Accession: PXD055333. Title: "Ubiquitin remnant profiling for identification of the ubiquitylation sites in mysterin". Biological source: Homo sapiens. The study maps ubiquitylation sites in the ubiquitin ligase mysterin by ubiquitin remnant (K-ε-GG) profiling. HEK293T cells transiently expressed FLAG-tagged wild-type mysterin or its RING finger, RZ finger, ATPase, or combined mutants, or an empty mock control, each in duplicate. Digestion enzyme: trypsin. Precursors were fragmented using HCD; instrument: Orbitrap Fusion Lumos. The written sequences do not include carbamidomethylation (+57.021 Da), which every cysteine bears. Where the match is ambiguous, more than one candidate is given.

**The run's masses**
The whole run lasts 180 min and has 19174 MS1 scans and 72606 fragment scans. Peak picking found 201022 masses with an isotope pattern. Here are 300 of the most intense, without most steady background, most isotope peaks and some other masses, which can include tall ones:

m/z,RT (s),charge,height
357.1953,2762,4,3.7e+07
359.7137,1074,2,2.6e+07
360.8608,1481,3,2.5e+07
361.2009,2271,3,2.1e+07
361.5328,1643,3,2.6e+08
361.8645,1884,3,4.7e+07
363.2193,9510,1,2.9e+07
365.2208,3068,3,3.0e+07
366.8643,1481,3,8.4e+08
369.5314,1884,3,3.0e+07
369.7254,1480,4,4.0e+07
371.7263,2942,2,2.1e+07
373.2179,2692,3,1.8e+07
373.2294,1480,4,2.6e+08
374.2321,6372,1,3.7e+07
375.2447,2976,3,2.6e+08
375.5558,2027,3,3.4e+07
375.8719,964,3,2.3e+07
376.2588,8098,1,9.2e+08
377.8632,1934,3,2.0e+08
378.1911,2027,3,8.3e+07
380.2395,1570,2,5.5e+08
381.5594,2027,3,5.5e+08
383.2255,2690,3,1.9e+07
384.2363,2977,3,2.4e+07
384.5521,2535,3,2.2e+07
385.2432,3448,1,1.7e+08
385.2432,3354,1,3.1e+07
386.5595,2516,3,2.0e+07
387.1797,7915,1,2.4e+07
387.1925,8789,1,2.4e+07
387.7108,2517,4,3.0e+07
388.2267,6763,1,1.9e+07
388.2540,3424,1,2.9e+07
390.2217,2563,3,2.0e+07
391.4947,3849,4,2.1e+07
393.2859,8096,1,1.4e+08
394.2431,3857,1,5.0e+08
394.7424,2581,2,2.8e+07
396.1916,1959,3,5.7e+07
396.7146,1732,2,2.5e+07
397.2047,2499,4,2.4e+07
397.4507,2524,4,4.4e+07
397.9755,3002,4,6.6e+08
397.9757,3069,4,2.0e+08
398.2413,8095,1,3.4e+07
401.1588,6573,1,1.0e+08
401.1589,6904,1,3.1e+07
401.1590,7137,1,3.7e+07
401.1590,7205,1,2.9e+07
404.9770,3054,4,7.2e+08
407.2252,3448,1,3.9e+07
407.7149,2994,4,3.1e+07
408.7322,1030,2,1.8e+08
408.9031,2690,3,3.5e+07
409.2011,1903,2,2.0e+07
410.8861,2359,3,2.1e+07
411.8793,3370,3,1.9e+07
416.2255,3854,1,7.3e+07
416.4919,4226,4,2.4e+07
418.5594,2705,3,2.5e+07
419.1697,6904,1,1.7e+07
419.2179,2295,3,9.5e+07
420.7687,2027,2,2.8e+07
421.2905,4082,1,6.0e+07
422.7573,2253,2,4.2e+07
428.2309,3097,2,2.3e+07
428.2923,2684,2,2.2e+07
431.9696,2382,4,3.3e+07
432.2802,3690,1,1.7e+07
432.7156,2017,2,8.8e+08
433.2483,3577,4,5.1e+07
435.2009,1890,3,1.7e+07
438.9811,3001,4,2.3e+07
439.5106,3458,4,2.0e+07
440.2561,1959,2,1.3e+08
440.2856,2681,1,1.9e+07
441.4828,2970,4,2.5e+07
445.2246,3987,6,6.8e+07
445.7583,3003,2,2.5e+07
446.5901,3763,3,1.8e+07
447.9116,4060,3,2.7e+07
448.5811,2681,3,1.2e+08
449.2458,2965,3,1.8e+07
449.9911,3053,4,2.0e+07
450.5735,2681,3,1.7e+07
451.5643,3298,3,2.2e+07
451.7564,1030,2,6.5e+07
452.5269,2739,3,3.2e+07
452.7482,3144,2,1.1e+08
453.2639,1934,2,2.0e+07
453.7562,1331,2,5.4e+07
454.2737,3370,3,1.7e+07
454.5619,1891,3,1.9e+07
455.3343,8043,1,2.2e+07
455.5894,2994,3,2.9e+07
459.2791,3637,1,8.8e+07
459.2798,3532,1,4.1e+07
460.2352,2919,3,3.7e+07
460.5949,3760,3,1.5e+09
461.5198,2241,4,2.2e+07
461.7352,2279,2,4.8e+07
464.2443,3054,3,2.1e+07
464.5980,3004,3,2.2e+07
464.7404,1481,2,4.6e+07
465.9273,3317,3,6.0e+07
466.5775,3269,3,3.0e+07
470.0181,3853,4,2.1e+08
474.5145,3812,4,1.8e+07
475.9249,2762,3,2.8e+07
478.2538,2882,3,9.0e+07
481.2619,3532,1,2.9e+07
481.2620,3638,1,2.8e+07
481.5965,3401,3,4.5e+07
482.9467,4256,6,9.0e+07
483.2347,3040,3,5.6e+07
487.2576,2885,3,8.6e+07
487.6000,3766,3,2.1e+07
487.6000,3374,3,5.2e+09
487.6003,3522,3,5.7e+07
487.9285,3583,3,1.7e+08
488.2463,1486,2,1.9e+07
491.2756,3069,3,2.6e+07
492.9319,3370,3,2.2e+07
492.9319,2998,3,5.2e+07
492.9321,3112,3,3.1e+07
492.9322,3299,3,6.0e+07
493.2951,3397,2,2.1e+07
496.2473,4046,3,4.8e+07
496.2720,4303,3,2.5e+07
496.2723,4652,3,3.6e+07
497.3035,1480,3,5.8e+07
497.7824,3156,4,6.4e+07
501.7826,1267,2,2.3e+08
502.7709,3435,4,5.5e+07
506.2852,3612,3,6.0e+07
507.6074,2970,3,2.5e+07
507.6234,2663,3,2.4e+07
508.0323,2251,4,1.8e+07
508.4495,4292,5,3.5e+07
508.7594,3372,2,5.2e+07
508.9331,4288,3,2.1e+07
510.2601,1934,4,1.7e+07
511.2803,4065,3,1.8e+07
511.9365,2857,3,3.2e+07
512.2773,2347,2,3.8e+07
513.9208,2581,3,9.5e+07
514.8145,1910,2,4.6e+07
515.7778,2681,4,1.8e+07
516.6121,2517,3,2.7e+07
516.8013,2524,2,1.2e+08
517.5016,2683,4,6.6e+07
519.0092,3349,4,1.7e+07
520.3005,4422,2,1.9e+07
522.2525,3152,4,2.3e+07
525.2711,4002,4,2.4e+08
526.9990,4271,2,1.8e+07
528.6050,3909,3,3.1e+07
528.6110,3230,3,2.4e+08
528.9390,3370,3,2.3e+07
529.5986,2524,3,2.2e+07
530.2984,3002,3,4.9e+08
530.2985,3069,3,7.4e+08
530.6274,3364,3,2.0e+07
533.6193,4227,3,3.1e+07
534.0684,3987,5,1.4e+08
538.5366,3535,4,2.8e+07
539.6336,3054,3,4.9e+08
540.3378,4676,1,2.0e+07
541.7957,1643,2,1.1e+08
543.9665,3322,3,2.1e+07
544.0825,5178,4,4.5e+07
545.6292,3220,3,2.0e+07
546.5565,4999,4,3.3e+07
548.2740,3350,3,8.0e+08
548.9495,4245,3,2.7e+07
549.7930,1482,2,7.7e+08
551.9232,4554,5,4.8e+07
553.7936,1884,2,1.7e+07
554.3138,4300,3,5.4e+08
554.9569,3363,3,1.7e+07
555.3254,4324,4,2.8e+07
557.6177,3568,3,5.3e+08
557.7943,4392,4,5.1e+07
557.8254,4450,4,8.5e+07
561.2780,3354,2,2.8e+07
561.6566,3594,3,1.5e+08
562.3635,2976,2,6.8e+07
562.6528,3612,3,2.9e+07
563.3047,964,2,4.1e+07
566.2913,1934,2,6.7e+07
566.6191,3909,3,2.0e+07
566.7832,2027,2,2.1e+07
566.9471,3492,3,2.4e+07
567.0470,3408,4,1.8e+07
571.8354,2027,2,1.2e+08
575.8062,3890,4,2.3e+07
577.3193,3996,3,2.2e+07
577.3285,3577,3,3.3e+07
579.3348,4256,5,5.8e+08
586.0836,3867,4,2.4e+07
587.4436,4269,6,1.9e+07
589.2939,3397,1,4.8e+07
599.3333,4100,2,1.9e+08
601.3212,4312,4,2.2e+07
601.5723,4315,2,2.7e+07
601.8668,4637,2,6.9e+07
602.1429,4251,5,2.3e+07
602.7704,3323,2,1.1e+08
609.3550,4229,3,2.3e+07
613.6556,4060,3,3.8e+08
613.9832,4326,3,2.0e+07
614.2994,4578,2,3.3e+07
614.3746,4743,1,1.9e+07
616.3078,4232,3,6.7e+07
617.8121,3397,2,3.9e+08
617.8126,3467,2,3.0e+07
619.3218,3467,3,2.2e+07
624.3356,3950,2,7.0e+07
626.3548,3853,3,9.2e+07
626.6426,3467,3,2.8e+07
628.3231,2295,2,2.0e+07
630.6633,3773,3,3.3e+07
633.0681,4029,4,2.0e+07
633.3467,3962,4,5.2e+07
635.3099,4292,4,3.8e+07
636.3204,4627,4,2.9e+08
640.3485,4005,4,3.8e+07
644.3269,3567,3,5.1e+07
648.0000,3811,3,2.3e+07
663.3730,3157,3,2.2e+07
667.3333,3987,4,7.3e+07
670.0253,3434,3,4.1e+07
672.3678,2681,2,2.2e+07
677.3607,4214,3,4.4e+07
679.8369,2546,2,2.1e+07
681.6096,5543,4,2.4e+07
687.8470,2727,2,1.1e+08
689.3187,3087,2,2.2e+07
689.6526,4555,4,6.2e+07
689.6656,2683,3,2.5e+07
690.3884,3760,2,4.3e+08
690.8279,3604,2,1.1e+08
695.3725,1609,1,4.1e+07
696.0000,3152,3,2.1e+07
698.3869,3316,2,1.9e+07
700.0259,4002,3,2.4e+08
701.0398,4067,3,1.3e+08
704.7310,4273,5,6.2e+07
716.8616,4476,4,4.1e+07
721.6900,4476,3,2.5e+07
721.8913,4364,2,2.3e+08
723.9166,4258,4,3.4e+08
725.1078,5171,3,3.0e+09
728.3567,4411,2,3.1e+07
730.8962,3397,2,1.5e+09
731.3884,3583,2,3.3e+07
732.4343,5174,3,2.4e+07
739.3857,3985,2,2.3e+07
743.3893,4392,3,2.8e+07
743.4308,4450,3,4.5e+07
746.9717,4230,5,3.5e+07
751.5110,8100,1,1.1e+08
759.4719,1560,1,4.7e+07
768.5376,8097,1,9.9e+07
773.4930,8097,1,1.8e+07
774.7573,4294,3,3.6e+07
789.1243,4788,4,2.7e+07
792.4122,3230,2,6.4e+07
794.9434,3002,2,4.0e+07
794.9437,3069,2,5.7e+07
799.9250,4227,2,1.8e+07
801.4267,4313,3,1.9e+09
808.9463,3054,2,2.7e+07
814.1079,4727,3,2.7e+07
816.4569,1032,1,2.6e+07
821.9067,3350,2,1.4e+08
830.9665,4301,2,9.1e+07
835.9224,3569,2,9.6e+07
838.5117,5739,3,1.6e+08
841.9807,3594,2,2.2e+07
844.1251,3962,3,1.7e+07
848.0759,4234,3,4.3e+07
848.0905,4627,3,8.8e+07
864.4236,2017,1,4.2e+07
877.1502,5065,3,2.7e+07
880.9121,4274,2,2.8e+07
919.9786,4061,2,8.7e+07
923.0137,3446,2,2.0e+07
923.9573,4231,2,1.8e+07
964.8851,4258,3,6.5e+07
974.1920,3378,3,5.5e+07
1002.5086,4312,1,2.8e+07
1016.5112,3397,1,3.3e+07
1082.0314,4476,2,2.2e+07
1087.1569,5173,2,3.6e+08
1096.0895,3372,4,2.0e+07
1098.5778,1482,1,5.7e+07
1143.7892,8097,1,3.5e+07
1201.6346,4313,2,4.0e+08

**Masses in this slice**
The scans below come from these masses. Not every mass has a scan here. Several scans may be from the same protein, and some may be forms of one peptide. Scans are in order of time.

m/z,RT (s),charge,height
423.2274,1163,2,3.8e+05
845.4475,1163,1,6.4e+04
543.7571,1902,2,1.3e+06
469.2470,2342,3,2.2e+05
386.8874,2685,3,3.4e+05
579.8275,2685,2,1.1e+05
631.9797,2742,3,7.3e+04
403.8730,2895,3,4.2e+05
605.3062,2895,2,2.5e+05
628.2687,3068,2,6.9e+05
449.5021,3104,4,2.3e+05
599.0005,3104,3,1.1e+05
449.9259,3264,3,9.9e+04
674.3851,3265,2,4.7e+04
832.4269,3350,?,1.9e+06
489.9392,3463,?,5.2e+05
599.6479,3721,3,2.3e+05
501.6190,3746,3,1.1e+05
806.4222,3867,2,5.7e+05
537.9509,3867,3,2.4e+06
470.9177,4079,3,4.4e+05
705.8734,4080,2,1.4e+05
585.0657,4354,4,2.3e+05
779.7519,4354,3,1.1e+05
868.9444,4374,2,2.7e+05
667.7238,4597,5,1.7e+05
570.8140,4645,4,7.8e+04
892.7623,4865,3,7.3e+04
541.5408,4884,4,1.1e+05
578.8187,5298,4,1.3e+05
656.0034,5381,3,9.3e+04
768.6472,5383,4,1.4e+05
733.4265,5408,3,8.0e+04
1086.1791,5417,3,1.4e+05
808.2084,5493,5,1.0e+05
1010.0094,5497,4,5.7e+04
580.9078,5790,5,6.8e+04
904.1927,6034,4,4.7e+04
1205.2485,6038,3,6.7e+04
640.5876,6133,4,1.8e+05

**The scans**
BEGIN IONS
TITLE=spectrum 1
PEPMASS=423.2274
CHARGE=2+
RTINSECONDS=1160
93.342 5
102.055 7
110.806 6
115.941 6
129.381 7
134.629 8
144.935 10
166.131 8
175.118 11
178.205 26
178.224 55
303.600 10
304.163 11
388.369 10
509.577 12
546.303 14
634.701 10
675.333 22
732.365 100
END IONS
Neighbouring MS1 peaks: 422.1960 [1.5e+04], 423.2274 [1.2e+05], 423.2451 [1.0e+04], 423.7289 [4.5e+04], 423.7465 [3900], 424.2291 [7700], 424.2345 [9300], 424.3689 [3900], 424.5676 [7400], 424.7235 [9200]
ID: IGEKNER [almost certain, 99%]
Peaks accounted for: immonium E 102.055; y1 175.118; y2 304.163; y4 546.303; y5 675.333; y6 732.365

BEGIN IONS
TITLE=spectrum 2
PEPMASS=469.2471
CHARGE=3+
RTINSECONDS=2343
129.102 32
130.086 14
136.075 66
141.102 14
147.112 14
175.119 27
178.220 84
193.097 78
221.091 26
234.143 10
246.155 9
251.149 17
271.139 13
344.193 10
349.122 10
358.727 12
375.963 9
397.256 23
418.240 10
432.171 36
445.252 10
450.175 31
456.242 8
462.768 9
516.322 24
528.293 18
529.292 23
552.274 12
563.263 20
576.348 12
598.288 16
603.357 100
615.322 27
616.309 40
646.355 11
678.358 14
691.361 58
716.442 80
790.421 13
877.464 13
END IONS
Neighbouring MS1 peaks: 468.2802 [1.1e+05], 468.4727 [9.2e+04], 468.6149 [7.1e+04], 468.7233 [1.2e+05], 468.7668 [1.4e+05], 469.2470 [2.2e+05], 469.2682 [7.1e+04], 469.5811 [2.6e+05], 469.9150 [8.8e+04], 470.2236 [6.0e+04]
ID: K(+114.04)TGQSVYMHLK [almost certain, 99%]
Peaks accounted for: y1-H2O 129.102; y1-NH3 130.086; immonium Y 136.075; y1 147.112; b2 344.193; y3 397.256; int(YMH) 432.171; y4 528.293; b5-H2O 598.288; b5 616.309; y5 691.361; y6 790.421; y7 877.464

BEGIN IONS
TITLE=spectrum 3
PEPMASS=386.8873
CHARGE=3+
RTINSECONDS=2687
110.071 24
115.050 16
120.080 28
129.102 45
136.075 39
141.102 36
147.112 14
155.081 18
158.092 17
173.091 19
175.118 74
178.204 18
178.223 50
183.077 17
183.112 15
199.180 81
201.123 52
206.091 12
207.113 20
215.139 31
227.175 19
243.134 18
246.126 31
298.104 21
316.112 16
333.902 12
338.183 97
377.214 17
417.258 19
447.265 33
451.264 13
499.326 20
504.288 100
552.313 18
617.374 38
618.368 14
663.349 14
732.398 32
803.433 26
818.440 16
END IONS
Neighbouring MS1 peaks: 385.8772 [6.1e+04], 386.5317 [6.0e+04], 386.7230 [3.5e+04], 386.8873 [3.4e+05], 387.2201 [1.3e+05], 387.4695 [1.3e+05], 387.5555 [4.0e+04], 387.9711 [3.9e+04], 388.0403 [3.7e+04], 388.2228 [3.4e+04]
ID: LIEADISK(+114.04)R [almost certain, 99%]
Peaks accounted for: y1-NH3 158.092; y1 175.118; a2 199.180; b2 227.175; int(EAD-H2O) 298.104; int(EAD) 316.112; y2 417.258; y3 504.288; y4 617.374; y5 732.398; y6 803.433

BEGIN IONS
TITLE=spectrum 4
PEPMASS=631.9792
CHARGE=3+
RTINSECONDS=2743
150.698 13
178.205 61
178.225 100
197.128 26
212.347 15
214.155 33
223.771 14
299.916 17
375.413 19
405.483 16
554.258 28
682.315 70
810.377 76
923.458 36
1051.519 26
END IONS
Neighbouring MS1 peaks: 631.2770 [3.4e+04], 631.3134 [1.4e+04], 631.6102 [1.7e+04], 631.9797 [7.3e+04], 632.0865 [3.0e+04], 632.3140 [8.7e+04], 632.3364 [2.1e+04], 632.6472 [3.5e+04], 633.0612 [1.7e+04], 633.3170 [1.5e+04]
ID: QIAK(+114.04)CQQLQQEYSR [highly likely, 90%]
Peaks accounted for: a2 214.155; y4 554.258; y5 682.315; y6 810.377; y7 923.458; y8 1051.519

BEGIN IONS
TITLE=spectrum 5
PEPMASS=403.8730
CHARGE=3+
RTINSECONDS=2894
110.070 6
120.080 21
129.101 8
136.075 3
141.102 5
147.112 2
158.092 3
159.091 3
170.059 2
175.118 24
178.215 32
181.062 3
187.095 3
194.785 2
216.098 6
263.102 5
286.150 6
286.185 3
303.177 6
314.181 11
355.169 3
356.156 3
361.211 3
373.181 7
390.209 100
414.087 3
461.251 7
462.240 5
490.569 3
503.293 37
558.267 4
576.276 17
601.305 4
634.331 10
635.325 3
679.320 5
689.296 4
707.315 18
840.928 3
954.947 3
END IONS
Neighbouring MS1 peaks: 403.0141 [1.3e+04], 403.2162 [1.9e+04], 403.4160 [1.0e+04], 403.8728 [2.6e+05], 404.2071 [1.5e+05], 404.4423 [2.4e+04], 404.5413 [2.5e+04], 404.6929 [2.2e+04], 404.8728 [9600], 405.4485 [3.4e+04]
ID: K(+114.04)AFDMISQR [almost certain, 99%]
Peaks accounted for: immonium F 120.080; y1-NH3 158.092; y1 175.118; y3-NH3 2+ 187.095; int(SQ) 216.098; int(FD) 263.102; y2-NH3 286.150; a2 286.185; y2 303.177; b2 314.181; y3-NH3 373.181; y3 390.209; b3 461.251; y4 503.293; b4-H2O 558.267; b4 576.276; y5 634.331; a5 679.320; b5 707.315

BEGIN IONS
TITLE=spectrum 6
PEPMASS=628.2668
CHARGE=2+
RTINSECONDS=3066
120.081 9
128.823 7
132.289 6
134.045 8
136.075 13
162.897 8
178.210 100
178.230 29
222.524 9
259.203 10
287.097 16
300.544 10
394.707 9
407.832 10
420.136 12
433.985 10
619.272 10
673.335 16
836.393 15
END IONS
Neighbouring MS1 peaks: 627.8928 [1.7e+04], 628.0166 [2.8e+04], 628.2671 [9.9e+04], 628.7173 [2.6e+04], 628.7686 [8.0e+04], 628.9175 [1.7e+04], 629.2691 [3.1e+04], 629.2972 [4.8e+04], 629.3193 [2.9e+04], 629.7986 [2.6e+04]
ID: K(+114.04)LADMYGGGDD [highly likely, 90%]
Peaks accounted for: y1 134.045; immonium Y 136.075; int(GGGD) 287.097; y5 420.136; prec-H2O 2+ 619.272; b5 673.335; b6 836.393

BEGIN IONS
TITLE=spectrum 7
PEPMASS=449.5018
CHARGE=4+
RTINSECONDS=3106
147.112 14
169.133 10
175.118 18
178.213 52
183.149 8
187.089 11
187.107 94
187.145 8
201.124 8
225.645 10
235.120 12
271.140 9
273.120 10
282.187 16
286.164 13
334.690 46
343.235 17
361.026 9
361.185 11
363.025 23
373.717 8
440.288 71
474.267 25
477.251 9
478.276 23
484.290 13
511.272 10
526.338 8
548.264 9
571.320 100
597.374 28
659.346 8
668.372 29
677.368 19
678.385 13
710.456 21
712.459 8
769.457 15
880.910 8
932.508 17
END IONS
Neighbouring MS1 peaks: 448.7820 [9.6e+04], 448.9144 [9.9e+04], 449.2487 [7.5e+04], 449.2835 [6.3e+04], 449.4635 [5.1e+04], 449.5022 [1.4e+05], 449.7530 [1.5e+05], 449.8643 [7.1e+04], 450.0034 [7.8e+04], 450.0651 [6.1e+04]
ID: LGHGLLSGQYSK(+114.04)PPVK [highly likely, 90%]
Peaks accounted for: y1 147.112; int(SGQ) 273.120; y3 343.235; y4 440.288; b5 478.276; b7 678.385; y6 769.457; y7 932.508

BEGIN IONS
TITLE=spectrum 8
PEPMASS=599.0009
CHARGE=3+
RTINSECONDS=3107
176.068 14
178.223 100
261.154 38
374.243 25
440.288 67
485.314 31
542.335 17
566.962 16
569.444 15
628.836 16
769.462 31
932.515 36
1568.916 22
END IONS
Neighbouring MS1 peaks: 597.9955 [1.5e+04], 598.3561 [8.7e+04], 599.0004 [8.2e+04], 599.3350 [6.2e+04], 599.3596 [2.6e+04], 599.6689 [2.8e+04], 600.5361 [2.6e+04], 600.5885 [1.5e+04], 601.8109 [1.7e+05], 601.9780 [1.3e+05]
The same neutral mass as scan 7, in a different charge state and at about the same time. Shared peaks include scan 7's y4, y6 and y7.
ID: LGHGLLSGQYSK(+114.04)PPVK [about even, 60%]; or anything else [about even, 40%]
Peaks accounted for: y4 440.288; y6 769.462; y7 932.515

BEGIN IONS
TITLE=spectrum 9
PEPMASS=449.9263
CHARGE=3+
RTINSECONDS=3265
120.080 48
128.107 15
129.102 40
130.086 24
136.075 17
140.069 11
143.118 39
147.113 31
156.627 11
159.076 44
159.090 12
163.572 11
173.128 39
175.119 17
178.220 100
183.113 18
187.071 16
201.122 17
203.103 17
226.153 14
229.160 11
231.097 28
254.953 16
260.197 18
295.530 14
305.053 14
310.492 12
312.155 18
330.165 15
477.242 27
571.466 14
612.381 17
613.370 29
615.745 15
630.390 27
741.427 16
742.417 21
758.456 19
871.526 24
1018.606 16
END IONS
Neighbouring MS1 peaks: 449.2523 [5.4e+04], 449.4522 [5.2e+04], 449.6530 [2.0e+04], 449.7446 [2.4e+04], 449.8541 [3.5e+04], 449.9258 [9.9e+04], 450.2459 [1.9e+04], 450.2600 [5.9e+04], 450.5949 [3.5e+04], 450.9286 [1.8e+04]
ID: VTEFLQQK(+114.04)LK [almost certain, 99%]
Peaks accounted for: immonium F 120.080; y1-H2O 129.102; y1-NH3 130.086; y1 147.113; a2 173.128; b2-H2O 183.113; b2 201.122; int(TE-CO) 203.103; int(TE) 231.097; y2 260.197; b3-H2O 312.155; b3 330.165; b4 477.242; y4-H2O 612.381; y4-NH3 613.370; y4 630.390; y5-NH3 741.427; y5 758.456; y6 871.526; y7 1018.606

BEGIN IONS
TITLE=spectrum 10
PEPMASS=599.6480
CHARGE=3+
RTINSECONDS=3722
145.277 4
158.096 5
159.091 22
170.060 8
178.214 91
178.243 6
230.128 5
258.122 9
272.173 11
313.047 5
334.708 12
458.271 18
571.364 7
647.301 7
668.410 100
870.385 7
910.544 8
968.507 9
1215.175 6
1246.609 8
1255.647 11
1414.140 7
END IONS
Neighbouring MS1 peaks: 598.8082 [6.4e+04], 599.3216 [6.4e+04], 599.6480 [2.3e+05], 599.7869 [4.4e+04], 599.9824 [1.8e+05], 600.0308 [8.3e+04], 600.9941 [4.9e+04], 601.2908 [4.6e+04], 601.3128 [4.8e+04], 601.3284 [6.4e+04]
ID: WANGLSEEK(+114.04)PLSVPR [almost certain, 99%]
Peaks accounted for: immonium W 159.091; a2 230.128; b2 258.122; y2 272.173; y6 2+ 334.708; y4 458.271; y5 571.364; y6 668.410; y7 910.544; y10 1255.647

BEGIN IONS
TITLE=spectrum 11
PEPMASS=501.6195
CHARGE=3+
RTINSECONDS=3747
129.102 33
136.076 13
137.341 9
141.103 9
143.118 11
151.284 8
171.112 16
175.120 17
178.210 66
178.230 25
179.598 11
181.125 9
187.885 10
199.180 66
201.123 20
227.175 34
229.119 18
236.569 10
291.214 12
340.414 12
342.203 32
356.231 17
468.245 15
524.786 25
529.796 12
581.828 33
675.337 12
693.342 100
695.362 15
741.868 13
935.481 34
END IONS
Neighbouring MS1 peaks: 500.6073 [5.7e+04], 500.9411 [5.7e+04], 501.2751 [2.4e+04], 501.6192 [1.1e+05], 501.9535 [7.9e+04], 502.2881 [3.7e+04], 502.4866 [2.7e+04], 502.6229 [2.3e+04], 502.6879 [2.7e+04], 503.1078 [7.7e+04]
ID: ILDLLK(+114.04)GTEASTK [highly likely, 90%]
Peaks accounted for: y1-H2O 129.102; a2 199.180; int(LD-CO) 201.123; b2 227.175; int(LD) 229.119; b3 342.203; int(LK(+114.04)) 356.231; y8 2+ 468.245; y9 2+ 524.786; y7-H2O 675.337; y7 693.342; y8 935.481

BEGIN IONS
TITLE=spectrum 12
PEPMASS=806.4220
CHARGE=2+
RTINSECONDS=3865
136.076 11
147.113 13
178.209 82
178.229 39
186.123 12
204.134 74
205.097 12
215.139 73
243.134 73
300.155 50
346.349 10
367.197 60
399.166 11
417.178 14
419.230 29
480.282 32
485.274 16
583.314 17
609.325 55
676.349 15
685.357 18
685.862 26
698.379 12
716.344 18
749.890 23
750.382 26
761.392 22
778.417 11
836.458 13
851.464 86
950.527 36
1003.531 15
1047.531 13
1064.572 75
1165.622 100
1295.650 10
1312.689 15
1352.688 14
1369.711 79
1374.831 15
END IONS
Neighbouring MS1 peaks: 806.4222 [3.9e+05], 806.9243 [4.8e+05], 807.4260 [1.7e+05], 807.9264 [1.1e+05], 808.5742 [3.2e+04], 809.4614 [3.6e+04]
ID: IEGFTNVK(+114.04)ELYGK [almost certain, 99%]
Peaks accounted for: immonium Y 136.076; y1 147.113; y2-H2O 186.123; y2 204.134; int(GF) 205.097; a2 215.139; b2 243.134; b3 300.155; y3 367.197; y4 480.282; int(K(+114.04)EL) 485.274; y9 2+ 583.314; y5 609.325; y11-H2O 2+ 676.349; y11 2+ 685.357; y11 2+ 13C 685.862; y6 851.464; y7 950.527; b8 1003.531; y8 1064.572; y9 1165.622; y10-NH3 1295.650; y10 1312.689; y11-NH3 1352.688; y11 1369.711

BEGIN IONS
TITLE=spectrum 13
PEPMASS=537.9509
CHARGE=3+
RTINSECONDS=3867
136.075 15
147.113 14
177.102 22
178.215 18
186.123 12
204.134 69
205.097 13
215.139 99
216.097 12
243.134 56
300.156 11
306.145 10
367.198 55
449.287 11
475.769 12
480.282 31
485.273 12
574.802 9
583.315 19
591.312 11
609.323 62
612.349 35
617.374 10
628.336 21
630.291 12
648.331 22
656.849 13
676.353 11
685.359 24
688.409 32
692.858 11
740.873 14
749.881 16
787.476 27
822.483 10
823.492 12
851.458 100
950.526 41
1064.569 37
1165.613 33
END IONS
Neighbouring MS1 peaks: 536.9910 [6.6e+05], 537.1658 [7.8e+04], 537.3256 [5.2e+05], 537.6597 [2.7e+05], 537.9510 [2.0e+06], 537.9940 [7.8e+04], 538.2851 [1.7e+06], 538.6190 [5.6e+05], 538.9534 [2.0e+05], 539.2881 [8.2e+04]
Same neutral mass as scan 12, at another charge and at about the same time. The peaks in common include scan 12's y4, y5, y6, y7, y8, y9, y9 2+ and y11 2+.
ID: IEGFTNVK(+114.04)ELYGK [almost certain, 99%]
Peaks accounted for: immonium Y 136.075; y1 147.113; int(GF-CO) 177.102; y2-H2O 186.123; y2 204.134; int(GF) 205.097; a2 215.139; int(TN) 216.097; b2 243.134; b3 300.156; int(GFT) 306.145; y3 367.198; y7 2+ 475.769; y4 480.282; int(K(+114.04)EL) 485.273; y9-NH3 2+ 574.802; y9 2+ 583.315; y5-H2O 591.312; y5 609.323; y10-NH3 2+ 648.331; y10 2+ 656.849; y11-H2O 2+ 676.353; y11 2+ 685.359; y12-H2O 2+ 740.873; y12 2+ 749.881; y6 851.458; y7 950.526; y8 1064.569; y9 1165.613

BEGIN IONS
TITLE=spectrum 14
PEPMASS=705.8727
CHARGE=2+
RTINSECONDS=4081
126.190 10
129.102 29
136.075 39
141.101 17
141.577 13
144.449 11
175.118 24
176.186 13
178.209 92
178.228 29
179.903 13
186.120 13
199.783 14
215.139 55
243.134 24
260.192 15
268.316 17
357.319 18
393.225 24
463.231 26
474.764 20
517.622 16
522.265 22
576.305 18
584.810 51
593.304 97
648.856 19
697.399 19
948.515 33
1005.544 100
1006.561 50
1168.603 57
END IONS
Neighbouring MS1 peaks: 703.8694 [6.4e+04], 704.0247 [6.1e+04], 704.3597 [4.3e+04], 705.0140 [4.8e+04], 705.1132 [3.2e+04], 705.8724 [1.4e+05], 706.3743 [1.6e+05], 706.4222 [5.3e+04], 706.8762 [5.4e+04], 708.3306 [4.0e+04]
ID: ELYGK(+114.04)IAEAFR [almost certain, 99%]
Peaks accounted for: immonium Y 136.075; y1 175.118; a2 215.139; b2 243.134; y3 393.225; int(YGK(+114.04)) 463.231; y7 2+ 474.764; y4 522.265; y9-NH3 2+ 576.305; y9 2+ 584.810; y5 593.304; y7 948.515; y8 1005.544; y9 1168.603

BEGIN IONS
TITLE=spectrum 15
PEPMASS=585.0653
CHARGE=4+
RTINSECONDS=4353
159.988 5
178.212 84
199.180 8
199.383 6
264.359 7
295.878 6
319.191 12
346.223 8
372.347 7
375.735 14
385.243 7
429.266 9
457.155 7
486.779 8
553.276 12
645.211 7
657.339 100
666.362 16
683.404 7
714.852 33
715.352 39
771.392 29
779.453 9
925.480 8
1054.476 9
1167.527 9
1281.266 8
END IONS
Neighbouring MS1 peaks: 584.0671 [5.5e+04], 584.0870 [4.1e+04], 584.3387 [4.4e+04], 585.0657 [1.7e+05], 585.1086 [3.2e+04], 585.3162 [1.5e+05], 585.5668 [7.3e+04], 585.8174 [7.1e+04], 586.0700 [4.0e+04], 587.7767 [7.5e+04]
ID: QAK(+114.04)QLLIDPEDDVRDNILK [highly likely, 90%]
Peaks accounted for: y7 2+ 429.266; int(DPED) 457.155; y8 2+ 486.779; b4-NH3 553.276; y11 2+ 657.339; b5-NH3 666.362; y12 2+ 714.852; y12 2+ 13C 715.352; y13 2+ 771.392; b6-NH3 779.453

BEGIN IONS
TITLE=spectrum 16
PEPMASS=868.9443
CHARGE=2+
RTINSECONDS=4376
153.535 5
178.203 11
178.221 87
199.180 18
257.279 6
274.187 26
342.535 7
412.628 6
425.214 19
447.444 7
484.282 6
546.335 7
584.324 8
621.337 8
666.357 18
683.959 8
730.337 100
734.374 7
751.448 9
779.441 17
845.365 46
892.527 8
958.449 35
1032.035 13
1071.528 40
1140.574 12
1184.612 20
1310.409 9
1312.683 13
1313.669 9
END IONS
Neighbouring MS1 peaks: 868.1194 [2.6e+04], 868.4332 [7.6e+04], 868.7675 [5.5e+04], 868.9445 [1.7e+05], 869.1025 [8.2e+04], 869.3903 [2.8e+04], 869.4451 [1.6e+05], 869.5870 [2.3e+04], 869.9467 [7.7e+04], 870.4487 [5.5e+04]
ID: (-17.03)-QAK(+114.04)QLLIDPEDDVR [almost certain, 99%]
Peaks accounted for: y2 274.187; b3 425.214; b5 666.357; y6 730.337; a6 751.448; b6 779.441; y7 845.365; b7 892.527; y8 958.449; y9 1071.528; y10 1184.612; y11 1312.683

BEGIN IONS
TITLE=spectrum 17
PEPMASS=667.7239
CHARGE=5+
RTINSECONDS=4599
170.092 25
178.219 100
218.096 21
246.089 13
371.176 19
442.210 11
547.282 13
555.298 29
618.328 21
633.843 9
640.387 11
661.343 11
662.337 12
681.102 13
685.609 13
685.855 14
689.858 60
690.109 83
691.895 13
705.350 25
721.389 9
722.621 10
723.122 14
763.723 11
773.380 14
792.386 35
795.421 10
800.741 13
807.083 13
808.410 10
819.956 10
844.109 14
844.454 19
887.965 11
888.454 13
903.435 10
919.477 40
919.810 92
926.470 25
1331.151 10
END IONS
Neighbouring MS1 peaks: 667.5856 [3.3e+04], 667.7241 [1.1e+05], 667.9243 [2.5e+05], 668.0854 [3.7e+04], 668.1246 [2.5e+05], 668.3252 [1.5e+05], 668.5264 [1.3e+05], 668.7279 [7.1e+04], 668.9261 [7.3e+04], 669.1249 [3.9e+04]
ID: NMDSMPELQK(+114.04)LQQLKDETGELSSADEKR [more likely than not, 70%]; or NMDSMPELQKLQQLK(+114.04)DETGELSSADEKR [less likely, 20%]
Peaks accounted for, assuming the first: a2 218.096; b2 246.089; y4 547.282; y5 618.328; y6 705.350; y19 3+ 763.723; y7 792.386; y21 3+ 844.109; y8-NH3 888.454; y16 2+ 903.435; y23 3+ 919.477; y23 3+ 13C 919.810

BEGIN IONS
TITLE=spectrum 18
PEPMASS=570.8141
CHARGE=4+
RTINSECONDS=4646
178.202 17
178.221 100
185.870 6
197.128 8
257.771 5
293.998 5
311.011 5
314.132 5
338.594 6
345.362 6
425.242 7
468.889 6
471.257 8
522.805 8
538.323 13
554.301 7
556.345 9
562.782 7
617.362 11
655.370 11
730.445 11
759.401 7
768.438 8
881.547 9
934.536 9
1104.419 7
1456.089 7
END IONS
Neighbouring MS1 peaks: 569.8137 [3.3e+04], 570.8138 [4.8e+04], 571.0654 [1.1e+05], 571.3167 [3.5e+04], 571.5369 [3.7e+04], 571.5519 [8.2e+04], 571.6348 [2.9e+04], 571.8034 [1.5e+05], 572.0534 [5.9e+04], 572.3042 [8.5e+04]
ID: LPVIDPESGNTLYILTHK(+114.04)R [highly likely, 90%]
Peaks accounted for: y7 2+ 522.805; b5 538.323; b6-H2O 617.362; y4 655.370; y5 768.438; y6 881.547

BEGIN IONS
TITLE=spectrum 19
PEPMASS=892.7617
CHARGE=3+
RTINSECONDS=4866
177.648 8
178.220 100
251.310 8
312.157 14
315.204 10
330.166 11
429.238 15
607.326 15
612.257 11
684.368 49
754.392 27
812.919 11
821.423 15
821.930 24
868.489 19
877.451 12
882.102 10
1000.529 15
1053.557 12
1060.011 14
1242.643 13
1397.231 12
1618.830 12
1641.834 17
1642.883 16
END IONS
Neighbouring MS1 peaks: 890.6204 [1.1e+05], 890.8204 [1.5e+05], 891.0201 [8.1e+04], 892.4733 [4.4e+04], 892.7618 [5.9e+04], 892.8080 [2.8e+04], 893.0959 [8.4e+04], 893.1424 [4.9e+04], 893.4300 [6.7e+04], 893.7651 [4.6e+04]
ID: QDSINAYNEPNSTK(+114.04)FVFMLSTR [highly likely, 90%]
Peaks accounted for: y5 607.326; b6-NH3 612.257; y6 754.392; y13-NH3 2+ 812.919; y13 2+ 821.423; y13 2+ 13C 821.930; y8 1000.529; y17 2+ 1060.011; y9 1242.643; y13 1641.834

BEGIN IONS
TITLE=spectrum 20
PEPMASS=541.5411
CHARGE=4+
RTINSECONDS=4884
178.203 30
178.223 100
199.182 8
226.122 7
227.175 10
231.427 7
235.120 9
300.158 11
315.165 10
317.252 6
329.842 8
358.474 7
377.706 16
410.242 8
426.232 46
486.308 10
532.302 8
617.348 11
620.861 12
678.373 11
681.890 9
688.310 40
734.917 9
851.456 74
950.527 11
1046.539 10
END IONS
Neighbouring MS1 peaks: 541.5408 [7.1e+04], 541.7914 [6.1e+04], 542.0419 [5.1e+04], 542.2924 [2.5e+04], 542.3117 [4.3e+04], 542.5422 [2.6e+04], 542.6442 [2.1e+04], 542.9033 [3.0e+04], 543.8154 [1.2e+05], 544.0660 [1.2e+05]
ID: K(+114.04)MAAGDIGELLVPHMPTIR [highly likely, 90%]
Peaks accounted for: int(LL-CO) 199.182; int(LL) 227.175; int(PH) 235.120; int(IGE) 300.158; y6 2+ 377.706; y7 2+ 426.232; y4 486.308; y9 2+ 532.302; y5 617.348; y12 2+ 681.890; b6 688.310; y7 851.456; y8 950.527

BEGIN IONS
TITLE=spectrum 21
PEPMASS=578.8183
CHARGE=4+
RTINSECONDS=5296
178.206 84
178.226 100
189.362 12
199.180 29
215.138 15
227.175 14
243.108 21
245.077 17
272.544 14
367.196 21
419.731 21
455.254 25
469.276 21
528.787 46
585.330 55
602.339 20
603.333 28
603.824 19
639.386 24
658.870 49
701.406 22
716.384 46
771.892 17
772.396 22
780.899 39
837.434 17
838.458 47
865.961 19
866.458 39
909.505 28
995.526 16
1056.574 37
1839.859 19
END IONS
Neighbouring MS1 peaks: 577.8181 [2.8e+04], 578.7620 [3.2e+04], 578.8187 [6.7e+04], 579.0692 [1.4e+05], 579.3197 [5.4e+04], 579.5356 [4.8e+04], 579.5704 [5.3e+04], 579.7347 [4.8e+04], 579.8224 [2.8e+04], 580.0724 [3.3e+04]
ID: LLGGQIGLEDFIFAHVK(+114.04)GQR [almost certain, 99%]
Peaks accounted for: a2 199.180; b2 227.175; int(GGQ) 243.108; int(ED) 245.077; y6 2+ 419.731; y7 2+ 455.254; b5 469.276; y8 2+ 528.787; y9 2+ 585.330; y4 602.339; b7 639.386; y10 2+ 658.870; y5 701.406; y11 2+ 716.384; y12-H2O 2+ 771.892; y12-NH3 2+ 772.396; y12 2+ 780.899; y13 2+ 837.434; y6 838.458; y14 2+ 865.961; y14 2+ 13C 866.458; y7 909.505; y8 1056.574

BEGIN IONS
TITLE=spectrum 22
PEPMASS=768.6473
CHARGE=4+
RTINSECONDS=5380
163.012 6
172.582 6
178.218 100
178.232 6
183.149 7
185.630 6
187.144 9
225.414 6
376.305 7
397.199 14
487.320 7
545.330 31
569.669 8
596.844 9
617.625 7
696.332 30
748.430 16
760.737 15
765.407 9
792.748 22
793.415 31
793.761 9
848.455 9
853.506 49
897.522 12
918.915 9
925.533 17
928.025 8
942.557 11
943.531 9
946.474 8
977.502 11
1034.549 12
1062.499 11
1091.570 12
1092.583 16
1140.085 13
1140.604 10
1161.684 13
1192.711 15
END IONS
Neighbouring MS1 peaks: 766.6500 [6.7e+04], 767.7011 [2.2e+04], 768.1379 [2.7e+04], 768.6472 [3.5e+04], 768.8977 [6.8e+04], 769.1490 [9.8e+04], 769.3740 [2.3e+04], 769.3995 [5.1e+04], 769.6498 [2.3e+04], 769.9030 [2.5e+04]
ID: YGYKPSPPN(+0.98)GCGSPLFGVHLNIGIPSLTK [more likely than not, 75%]; or anything else [less likely, 25%]
Peaks accounted for: b7 2+ 397.199; y5 545.330; y11 2+ 596.844; b6 696.332; y14 2+ 748.430; y23 3+ 792.748; y16 2+ 853.506; y18 2+ 925.533; y9 942.557; b10 1062.499; y21 2+ 1091.570; y22 2+ 1140.085; y11 1192.711

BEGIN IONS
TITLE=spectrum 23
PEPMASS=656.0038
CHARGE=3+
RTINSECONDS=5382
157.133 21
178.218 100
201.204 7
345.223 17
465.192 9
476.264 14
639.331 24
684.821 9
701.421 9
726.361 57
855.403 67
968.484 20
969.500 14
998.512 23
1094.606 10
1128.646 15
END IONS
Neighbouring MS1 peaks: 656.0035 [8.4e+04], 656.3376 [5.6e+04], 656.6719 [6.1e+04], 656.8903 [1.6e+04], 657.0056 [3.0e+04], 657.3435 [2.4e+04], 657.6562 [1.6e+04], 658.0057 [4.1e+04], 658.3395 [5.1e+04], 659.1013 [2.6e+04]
ID: AIEK(+114.04)VDDLLESYMGIR [highly likely, 90%]
Peaks accounted for: a2 157.133; y3 345.223; y4 476.264; y5 639.331; y6 726.361; y7 855.403; y8 968.484; b8 998.512

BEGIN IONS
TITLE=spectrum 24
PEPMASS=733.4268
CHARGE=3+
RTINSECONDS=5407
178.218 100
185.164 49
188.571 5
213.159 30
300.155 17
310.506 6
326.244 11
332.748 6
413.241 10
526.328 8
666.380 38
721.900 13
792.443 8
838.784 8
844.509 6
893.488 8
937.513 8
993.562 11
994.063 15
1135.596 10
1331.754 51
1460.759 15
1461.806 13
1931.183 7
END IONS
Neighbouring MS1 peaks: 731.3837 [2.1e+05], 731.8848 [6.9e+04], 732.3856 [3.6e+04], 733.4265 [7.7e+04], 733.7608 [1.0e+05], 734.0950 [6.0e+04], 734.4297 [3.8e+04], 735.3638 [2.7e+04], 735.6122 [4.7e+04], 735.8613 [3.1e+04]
ID: LVLADLLEPVK(+114.04)TSSSLATVK [highly likely, 85%]; or anything else [less likely, 15%]
Peaks accounted for: a2 185.164; b2 213.159; int(LAD) 300.155; b3 326.244; int(LADL) 413.241; y12 2+ 666.380; y13-H2O 2+ 721.900; y8 792.443; y9 893.488; y18 2+ 993.562; y18 2+ 13C 994.063; y12 1331.754

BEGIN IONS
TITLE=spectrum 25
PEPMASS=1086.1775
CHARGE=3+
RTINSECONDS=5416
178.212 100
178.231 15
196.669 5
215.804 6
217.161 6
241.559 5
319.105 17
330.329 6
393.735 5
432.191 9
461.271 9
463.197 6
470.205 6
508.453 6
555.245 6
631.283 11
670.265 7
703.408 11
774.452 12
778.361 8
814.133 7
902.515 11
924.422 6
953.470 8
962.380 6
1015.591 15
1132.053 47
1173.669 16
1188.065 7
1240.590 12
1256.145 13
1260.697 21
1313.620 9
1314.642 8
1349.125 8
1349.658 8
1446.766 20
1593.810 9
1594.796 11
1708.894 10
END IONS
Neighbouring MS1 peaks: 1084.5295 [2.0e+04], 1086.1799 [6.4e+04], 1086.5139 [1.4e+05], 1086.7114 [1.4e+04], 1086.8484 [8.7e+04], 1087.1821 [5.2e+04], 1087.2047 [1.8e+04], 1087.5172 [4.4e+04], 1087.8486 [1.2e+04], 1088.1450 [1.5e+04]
ID: SACLQAFSEPENVDDFWSSALQAK(+114.04)SAGVK [almost certain, 99%]
Peaks accounted for: b3 319.105; b4 432.191; y5 461.271; int(PENVD) 555.245; b6 631.283; int(PENVDD) 670.265; y6 703.408; y7 774.452; b7 778.361; y8 902.515; y17-NH3 2+ 953.470; y9 1015.591; y20 2+ 1132.053; y11 1173.669; y21-NH3 2+ 1188.065; y12 1260.697; y23 2+ 1313.620; y24 2+ 1349.125; y13 1446.766; y14 1593.810; y15 1708.894

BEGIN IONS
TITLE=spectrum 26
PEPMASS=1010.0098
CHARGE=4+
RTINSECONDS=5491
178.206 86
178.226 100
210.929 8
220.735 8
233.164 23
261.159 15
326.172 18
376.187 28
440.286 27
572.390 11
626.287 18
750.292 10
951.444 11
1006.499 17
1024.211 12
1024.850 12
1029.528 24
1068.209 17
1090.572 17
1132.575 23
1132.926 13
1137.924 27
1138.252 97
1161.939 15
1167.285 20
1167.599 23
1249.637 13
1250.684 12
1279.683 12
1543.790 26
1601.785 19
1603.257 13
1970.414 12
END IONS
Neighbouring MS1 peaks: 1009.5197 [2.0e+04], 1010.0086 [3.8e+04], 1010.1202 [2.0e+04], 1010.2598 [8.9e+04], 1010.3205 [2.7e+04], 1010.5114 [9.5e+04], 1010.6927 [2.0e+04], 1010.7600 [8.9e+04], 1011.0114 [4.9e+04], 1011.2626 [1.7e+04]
ID: IFDYSPLDPTQDFNTQMTK(+114.04)LGHGLLSGQYSKPPVK [about even, 55%]; or anything else [about even, 45%]
Peaks accounted for: a2 233.164; b2 261.159; int(PLD) 326.172; b3 376.187; y4 440.286; b5 626.287; b8 951.444; y27 3+ 1029.528; y30 3+ 1137.924; y30 3+ 13C 1138.252; y27 2+ 1543.790

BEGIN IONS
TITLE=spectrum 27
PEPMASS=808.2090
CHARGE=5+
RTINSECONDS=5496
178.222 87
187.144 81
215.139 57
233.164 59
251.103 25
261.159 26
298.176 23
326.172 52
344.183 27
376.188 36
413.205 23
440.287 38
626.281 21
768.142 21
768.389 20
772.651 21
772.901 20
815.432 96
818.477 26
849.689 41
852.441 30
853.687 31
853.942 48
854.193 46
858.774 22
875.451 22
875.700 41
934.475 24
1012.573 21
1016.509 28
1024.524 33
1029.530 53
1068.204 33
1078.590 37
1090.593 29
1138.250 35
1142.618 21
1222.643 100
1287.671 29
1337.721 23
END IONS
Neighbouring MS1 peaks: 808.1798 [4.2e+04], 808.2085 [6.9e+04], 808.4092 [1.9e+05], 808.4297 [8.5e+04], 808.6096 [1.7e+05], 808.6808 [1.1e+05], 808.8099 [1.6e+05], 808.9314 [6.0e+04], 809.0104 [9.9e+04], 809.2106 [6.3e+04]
ID: IFDYSPLDPTQDFNTQMTK(+114.04)LGHGLLSGQYSKPPVK [about even, 60%]; or anything else [about even, 40%]
Peaks accounted for: a2 233.164; b2 261.159; int(SPL) 298.176; int(PLD) 326.172; b3 376.188; int(SPLD) 413.205; y4 440.287; b5 626.281; y7 818.477; y18 2+ 1012.573; y27 3+ 1029.530; y10 1090.593

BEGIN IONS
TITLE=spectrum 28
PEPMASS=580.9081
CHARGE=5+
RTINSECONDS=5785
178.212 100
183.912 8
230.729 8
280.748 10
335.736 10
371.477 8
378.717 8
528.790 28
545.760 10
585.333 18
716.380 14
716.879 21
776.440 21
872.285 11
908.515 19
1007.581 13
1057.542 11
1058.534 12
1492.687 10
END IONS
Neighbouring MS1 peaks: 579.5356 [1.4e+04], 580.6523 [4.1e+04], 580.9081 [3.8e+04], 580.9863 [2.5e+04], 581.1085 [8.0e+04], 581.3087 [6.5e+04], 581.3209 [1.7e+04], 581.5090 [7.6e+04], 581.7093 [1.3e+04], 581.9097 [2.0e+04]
Relative to scan 21, the neutral mass is about 588.26 Da heavier. The peaks in common include that scan's y8 2+, y9 2+ and y11 2+. Shifted by that mass: that scan's b5 to 1057.542 (b10 here).
ID: VDMDKLLGGQIGLEDFIFAHVK(+114.04)GQR [about even, 60%]; or anything else [about even, 40%]
Peaks accounted for: y8 2+ 528.790; y9 2+ 585.333; y11 2+ 716.380; y11 2+ 13C 716.879; b10 1057.542

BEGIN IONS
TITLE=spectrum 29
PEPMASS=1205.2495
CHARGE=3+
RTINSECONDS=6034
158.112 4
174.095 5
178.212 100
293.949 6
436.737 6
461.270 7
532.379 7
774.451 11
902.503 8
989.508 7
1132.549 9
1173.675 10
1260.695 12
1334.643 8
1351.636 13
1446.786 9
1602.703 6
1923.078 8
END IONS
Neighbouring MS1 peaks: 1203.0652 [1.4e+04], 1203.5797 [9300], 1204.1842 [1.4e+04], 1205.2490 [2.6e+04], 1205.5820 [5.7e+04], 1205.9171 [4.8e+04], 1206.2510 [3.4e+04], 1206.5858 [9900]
Relative to scan 25, this peptide measures about 357.22 Da heavier. The peaks in common include scan 25's y5, y7, y8, y11, y12 and y13.
ID: IPFSACLQAFSEPENVDDFWSSALQAK(+114.04)SAGVK [about even, 60%]; or anything else [about even, 40%]
Peaks accounted for: y5 461.270; y7 774.451; y8 902.503; y11 1173.675; y12 1260.695; b12 1351.636; y13 1446.786

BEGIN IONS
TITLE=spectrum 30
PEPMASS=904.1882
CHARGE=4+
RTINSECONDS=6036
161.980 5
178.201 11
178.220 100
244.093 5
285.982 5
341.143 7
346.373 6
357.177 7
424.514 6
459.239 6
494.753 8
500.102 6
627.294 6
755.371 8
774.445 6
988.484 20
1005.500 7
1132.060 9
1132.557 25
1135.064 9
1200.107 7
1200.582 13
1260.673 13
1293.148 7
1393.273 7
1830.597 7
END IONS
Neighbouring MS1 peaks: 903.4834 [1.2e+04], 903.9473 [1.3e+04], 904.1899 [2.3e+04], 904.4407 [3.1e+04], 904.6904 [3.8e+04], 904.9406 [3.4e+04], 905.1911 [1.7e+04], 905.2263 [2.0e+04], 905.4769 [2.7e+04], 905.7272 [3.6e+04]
Against scan 25, this peptide measures about 357.21 Da heavier. The peaks in common include scan 25's y7, y12 and y20 2+. Shifted by that mass: scan 25's b6 to 988.484 (b9 here).
ID: IPFSACLQAFSEPENVDDFWSSALQAK(+114.04)SAGVK [about even, 50%]; or IPFSACLQAFSEPENVDDFWSSALQAKSAGVK(+114.04) [less likely, 5%]; or anything else [about even, 45%]
Peaks accounted for, assuming the first: y7 774.445; b9 988.484; y20 2+ 1132.060; y12 1260.673

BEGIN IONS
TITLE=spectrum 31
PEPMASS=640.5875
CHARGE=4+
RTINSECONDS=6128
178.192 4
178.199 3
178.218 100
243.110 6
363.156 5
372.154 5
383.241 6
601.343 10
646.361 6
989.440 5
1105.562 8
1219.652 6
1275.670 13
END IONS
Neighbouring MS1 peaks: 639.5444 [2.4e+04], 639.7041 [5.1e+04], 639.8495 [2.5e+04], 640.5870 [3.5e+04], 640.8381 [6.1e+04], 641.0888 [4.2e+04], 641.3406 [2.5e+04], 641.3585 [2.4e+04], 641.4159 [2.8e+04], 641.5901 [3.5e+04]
ID: VDMDK(+114.04)LLGGQIGLEDFIFAHVK [about even, 60%]; or anything else [about even, 40%]
Peaks accounted for: int(GGQ) 243.110; y3 383.241; y5 601.343; y9 1105.562; y11 1275.670

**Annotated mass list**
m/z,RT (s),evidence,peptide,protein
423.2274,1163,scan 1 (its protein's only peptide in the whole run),IGEKNER,CPA3 (rests on one peptide)
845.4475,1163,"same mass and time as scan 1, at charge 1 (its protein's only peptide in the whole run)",IGEKNER,CPA3 (rests on one peptide)
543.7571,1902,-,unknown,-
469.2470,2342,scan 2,K(+114.04)TGQSVYMHLK,USP13
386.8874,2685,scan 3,LIEADISK(+114.04)R,CDK5RAP3
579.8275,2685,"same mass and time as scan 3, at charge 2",LIEADISK(+114.04)R,CDK5RAP3
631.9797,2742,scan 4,QIAK(+114.04)CQQLQQEYSR,CDK5RAP3
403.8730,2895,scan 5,K(+114.04)AFDMISQR,GIPC1
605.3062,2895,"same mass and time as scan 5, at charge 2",K(+114.04)AFDMISQR,GIPC1
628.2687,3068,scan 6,K(+114.04)LADMYGGGDD,CDH2
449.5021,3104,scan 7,LGHGLLSGQYSK(+114.04)PPVK,USP13
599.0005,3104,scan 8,LGHGLLSGQYSK(+114.04)PPVK (uncertain),"USP13, if the peptide is right"
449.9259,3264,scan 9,VTEFLQQK(+114.04)LK,CDK5RAP3
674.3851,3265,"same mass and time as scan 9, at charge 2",VTEFLQQK(+114.04)LK,CDK5RAP3
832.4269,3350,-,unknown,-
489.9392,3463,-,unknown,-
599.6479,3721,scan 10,WANGLSEEK(+114.04)PLSVPR,TMEM161A
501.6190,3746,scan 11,ILDLLK(+114.04)GTEASTK,CDK5RAP3
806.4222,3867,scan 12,IEGFTNVK(+114.04)ELYGK,GIPC1
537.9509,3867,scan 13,IEGFTNVK(+114.04)ELYGK,GIPC1
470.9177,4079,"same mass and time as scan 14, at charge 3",ELYGK(+114.04)IAEAFR,GIPC1
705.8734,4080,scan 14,ELYGK(+114.04)IAEAFR,GIPC1
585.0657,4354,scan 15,QAK(+114.04)QLLIDPEDDVRDNILK,CDH2
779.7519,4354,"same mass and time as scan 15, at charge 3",QAK(+114.04)QLLIDPEDDVRDNILK,CDH2
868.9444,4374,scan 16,(-17.03)-QAK(+114.04)QLLIDPEDDVR,CDH2
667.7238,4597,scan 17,NMDSMPELQK(+114.04)LQQLKDETGELSSADEKR (site uncertain),UPF1
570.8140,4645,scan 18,LPVIDPESGNTLYILTHK(+114.04)R,PRKAG1
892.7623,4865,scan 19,QDSINAYNEPNSTK(+114.04)FVFMLSTR,SMARCA5
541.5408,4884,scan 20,K(+114.04)MAAGDIGELLVPHMPTIR,USP13
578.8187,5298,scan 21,LLGGQIGLEDFIFAHVK(+114.04)GQR,GIPC1
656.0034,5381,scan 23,AIEK(+114.04)VDDLLESYMGIR,GIPC1
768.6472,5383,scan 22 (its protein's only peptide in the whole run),YGYKPSPPN(+0.98)GCGSPLFGVHLNIGIPSLTK (uncertain),"PLA2G12A, if the peptide is right (rests on one peptide)"
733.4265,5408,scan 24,LVLADLLEPVK(+114.04)TSSSLATVK,UTP14A
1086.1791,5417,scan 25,SACLQAFSEPENVDDFWSSALQAK(+114.04)SAGVK,USP13
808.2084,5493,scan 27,IFDYSPLDPTQDFNTQMTK(+114.04)LGHGLLSGQYSKPPVK (uncertain),"USP13, if the peptide is right"
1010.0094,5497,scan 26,IFDYSPLDPTQDFNTQMTK(+114.04)LGHGLLSGQYSKPPVK (uncertain),"USP13, if the peptide is right"
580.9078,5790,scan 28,VDMDKLLGGQIGLEDFIFAHVK(+114.04)GQR (uncertain),"GIPC1, if the peptide is right"
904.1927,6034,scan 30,IPFSACLQAFSEPENVDDFWSSALQAK(+114.04)SAGVK (uncertain),"USP13, if the peptide is right"
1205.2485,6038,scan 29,IPFSACLQAFSEPENVDDFWSSALQAK(+114.04)SAGVK (uncertain),"USP13, if the peptide is right"
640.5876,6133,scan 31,VDMDK(+114.04)LLGGQIGLEDFIFAHVK (uncertain),"GIPC1, if the peptide is right"

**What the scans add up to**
- Scans 2, 7, 20 and 25: 4 peptides of Ubiquitin carboxyl-terminal hydrolase 13 (USP13, Q92995). These scans cover residues 18-36, 83-93, 390-405 and 542-570 of its 863 residues. Scans 8, 26, 27, 29 and 30 may belong here too.
- Scans 3, 4, 9 and 11: 4 peptides of CDK5 regulatory subunit-associated protein 3 (CDK5RAP3, Q96JB5). These scans cover residues 71-83, 132-145, 433-442 and 485-493 of its 506 residues.
- Scans 5, 12, 13, 14, 21 and 23: 5 peptides of PDZ domain-containing protein GIPC1 (GIPC1, O14908). These scans cover residues 73-91, 112-131, 216-224 and 264-279 of its 333 residues. Scans 28 and 31 may belong here too.
- Scans 6, 15 and 16: 3 peptides of Cadherin-2 (CDH2, P19022). These scans cover residues 754-772 and 896-906 of its 906 residues.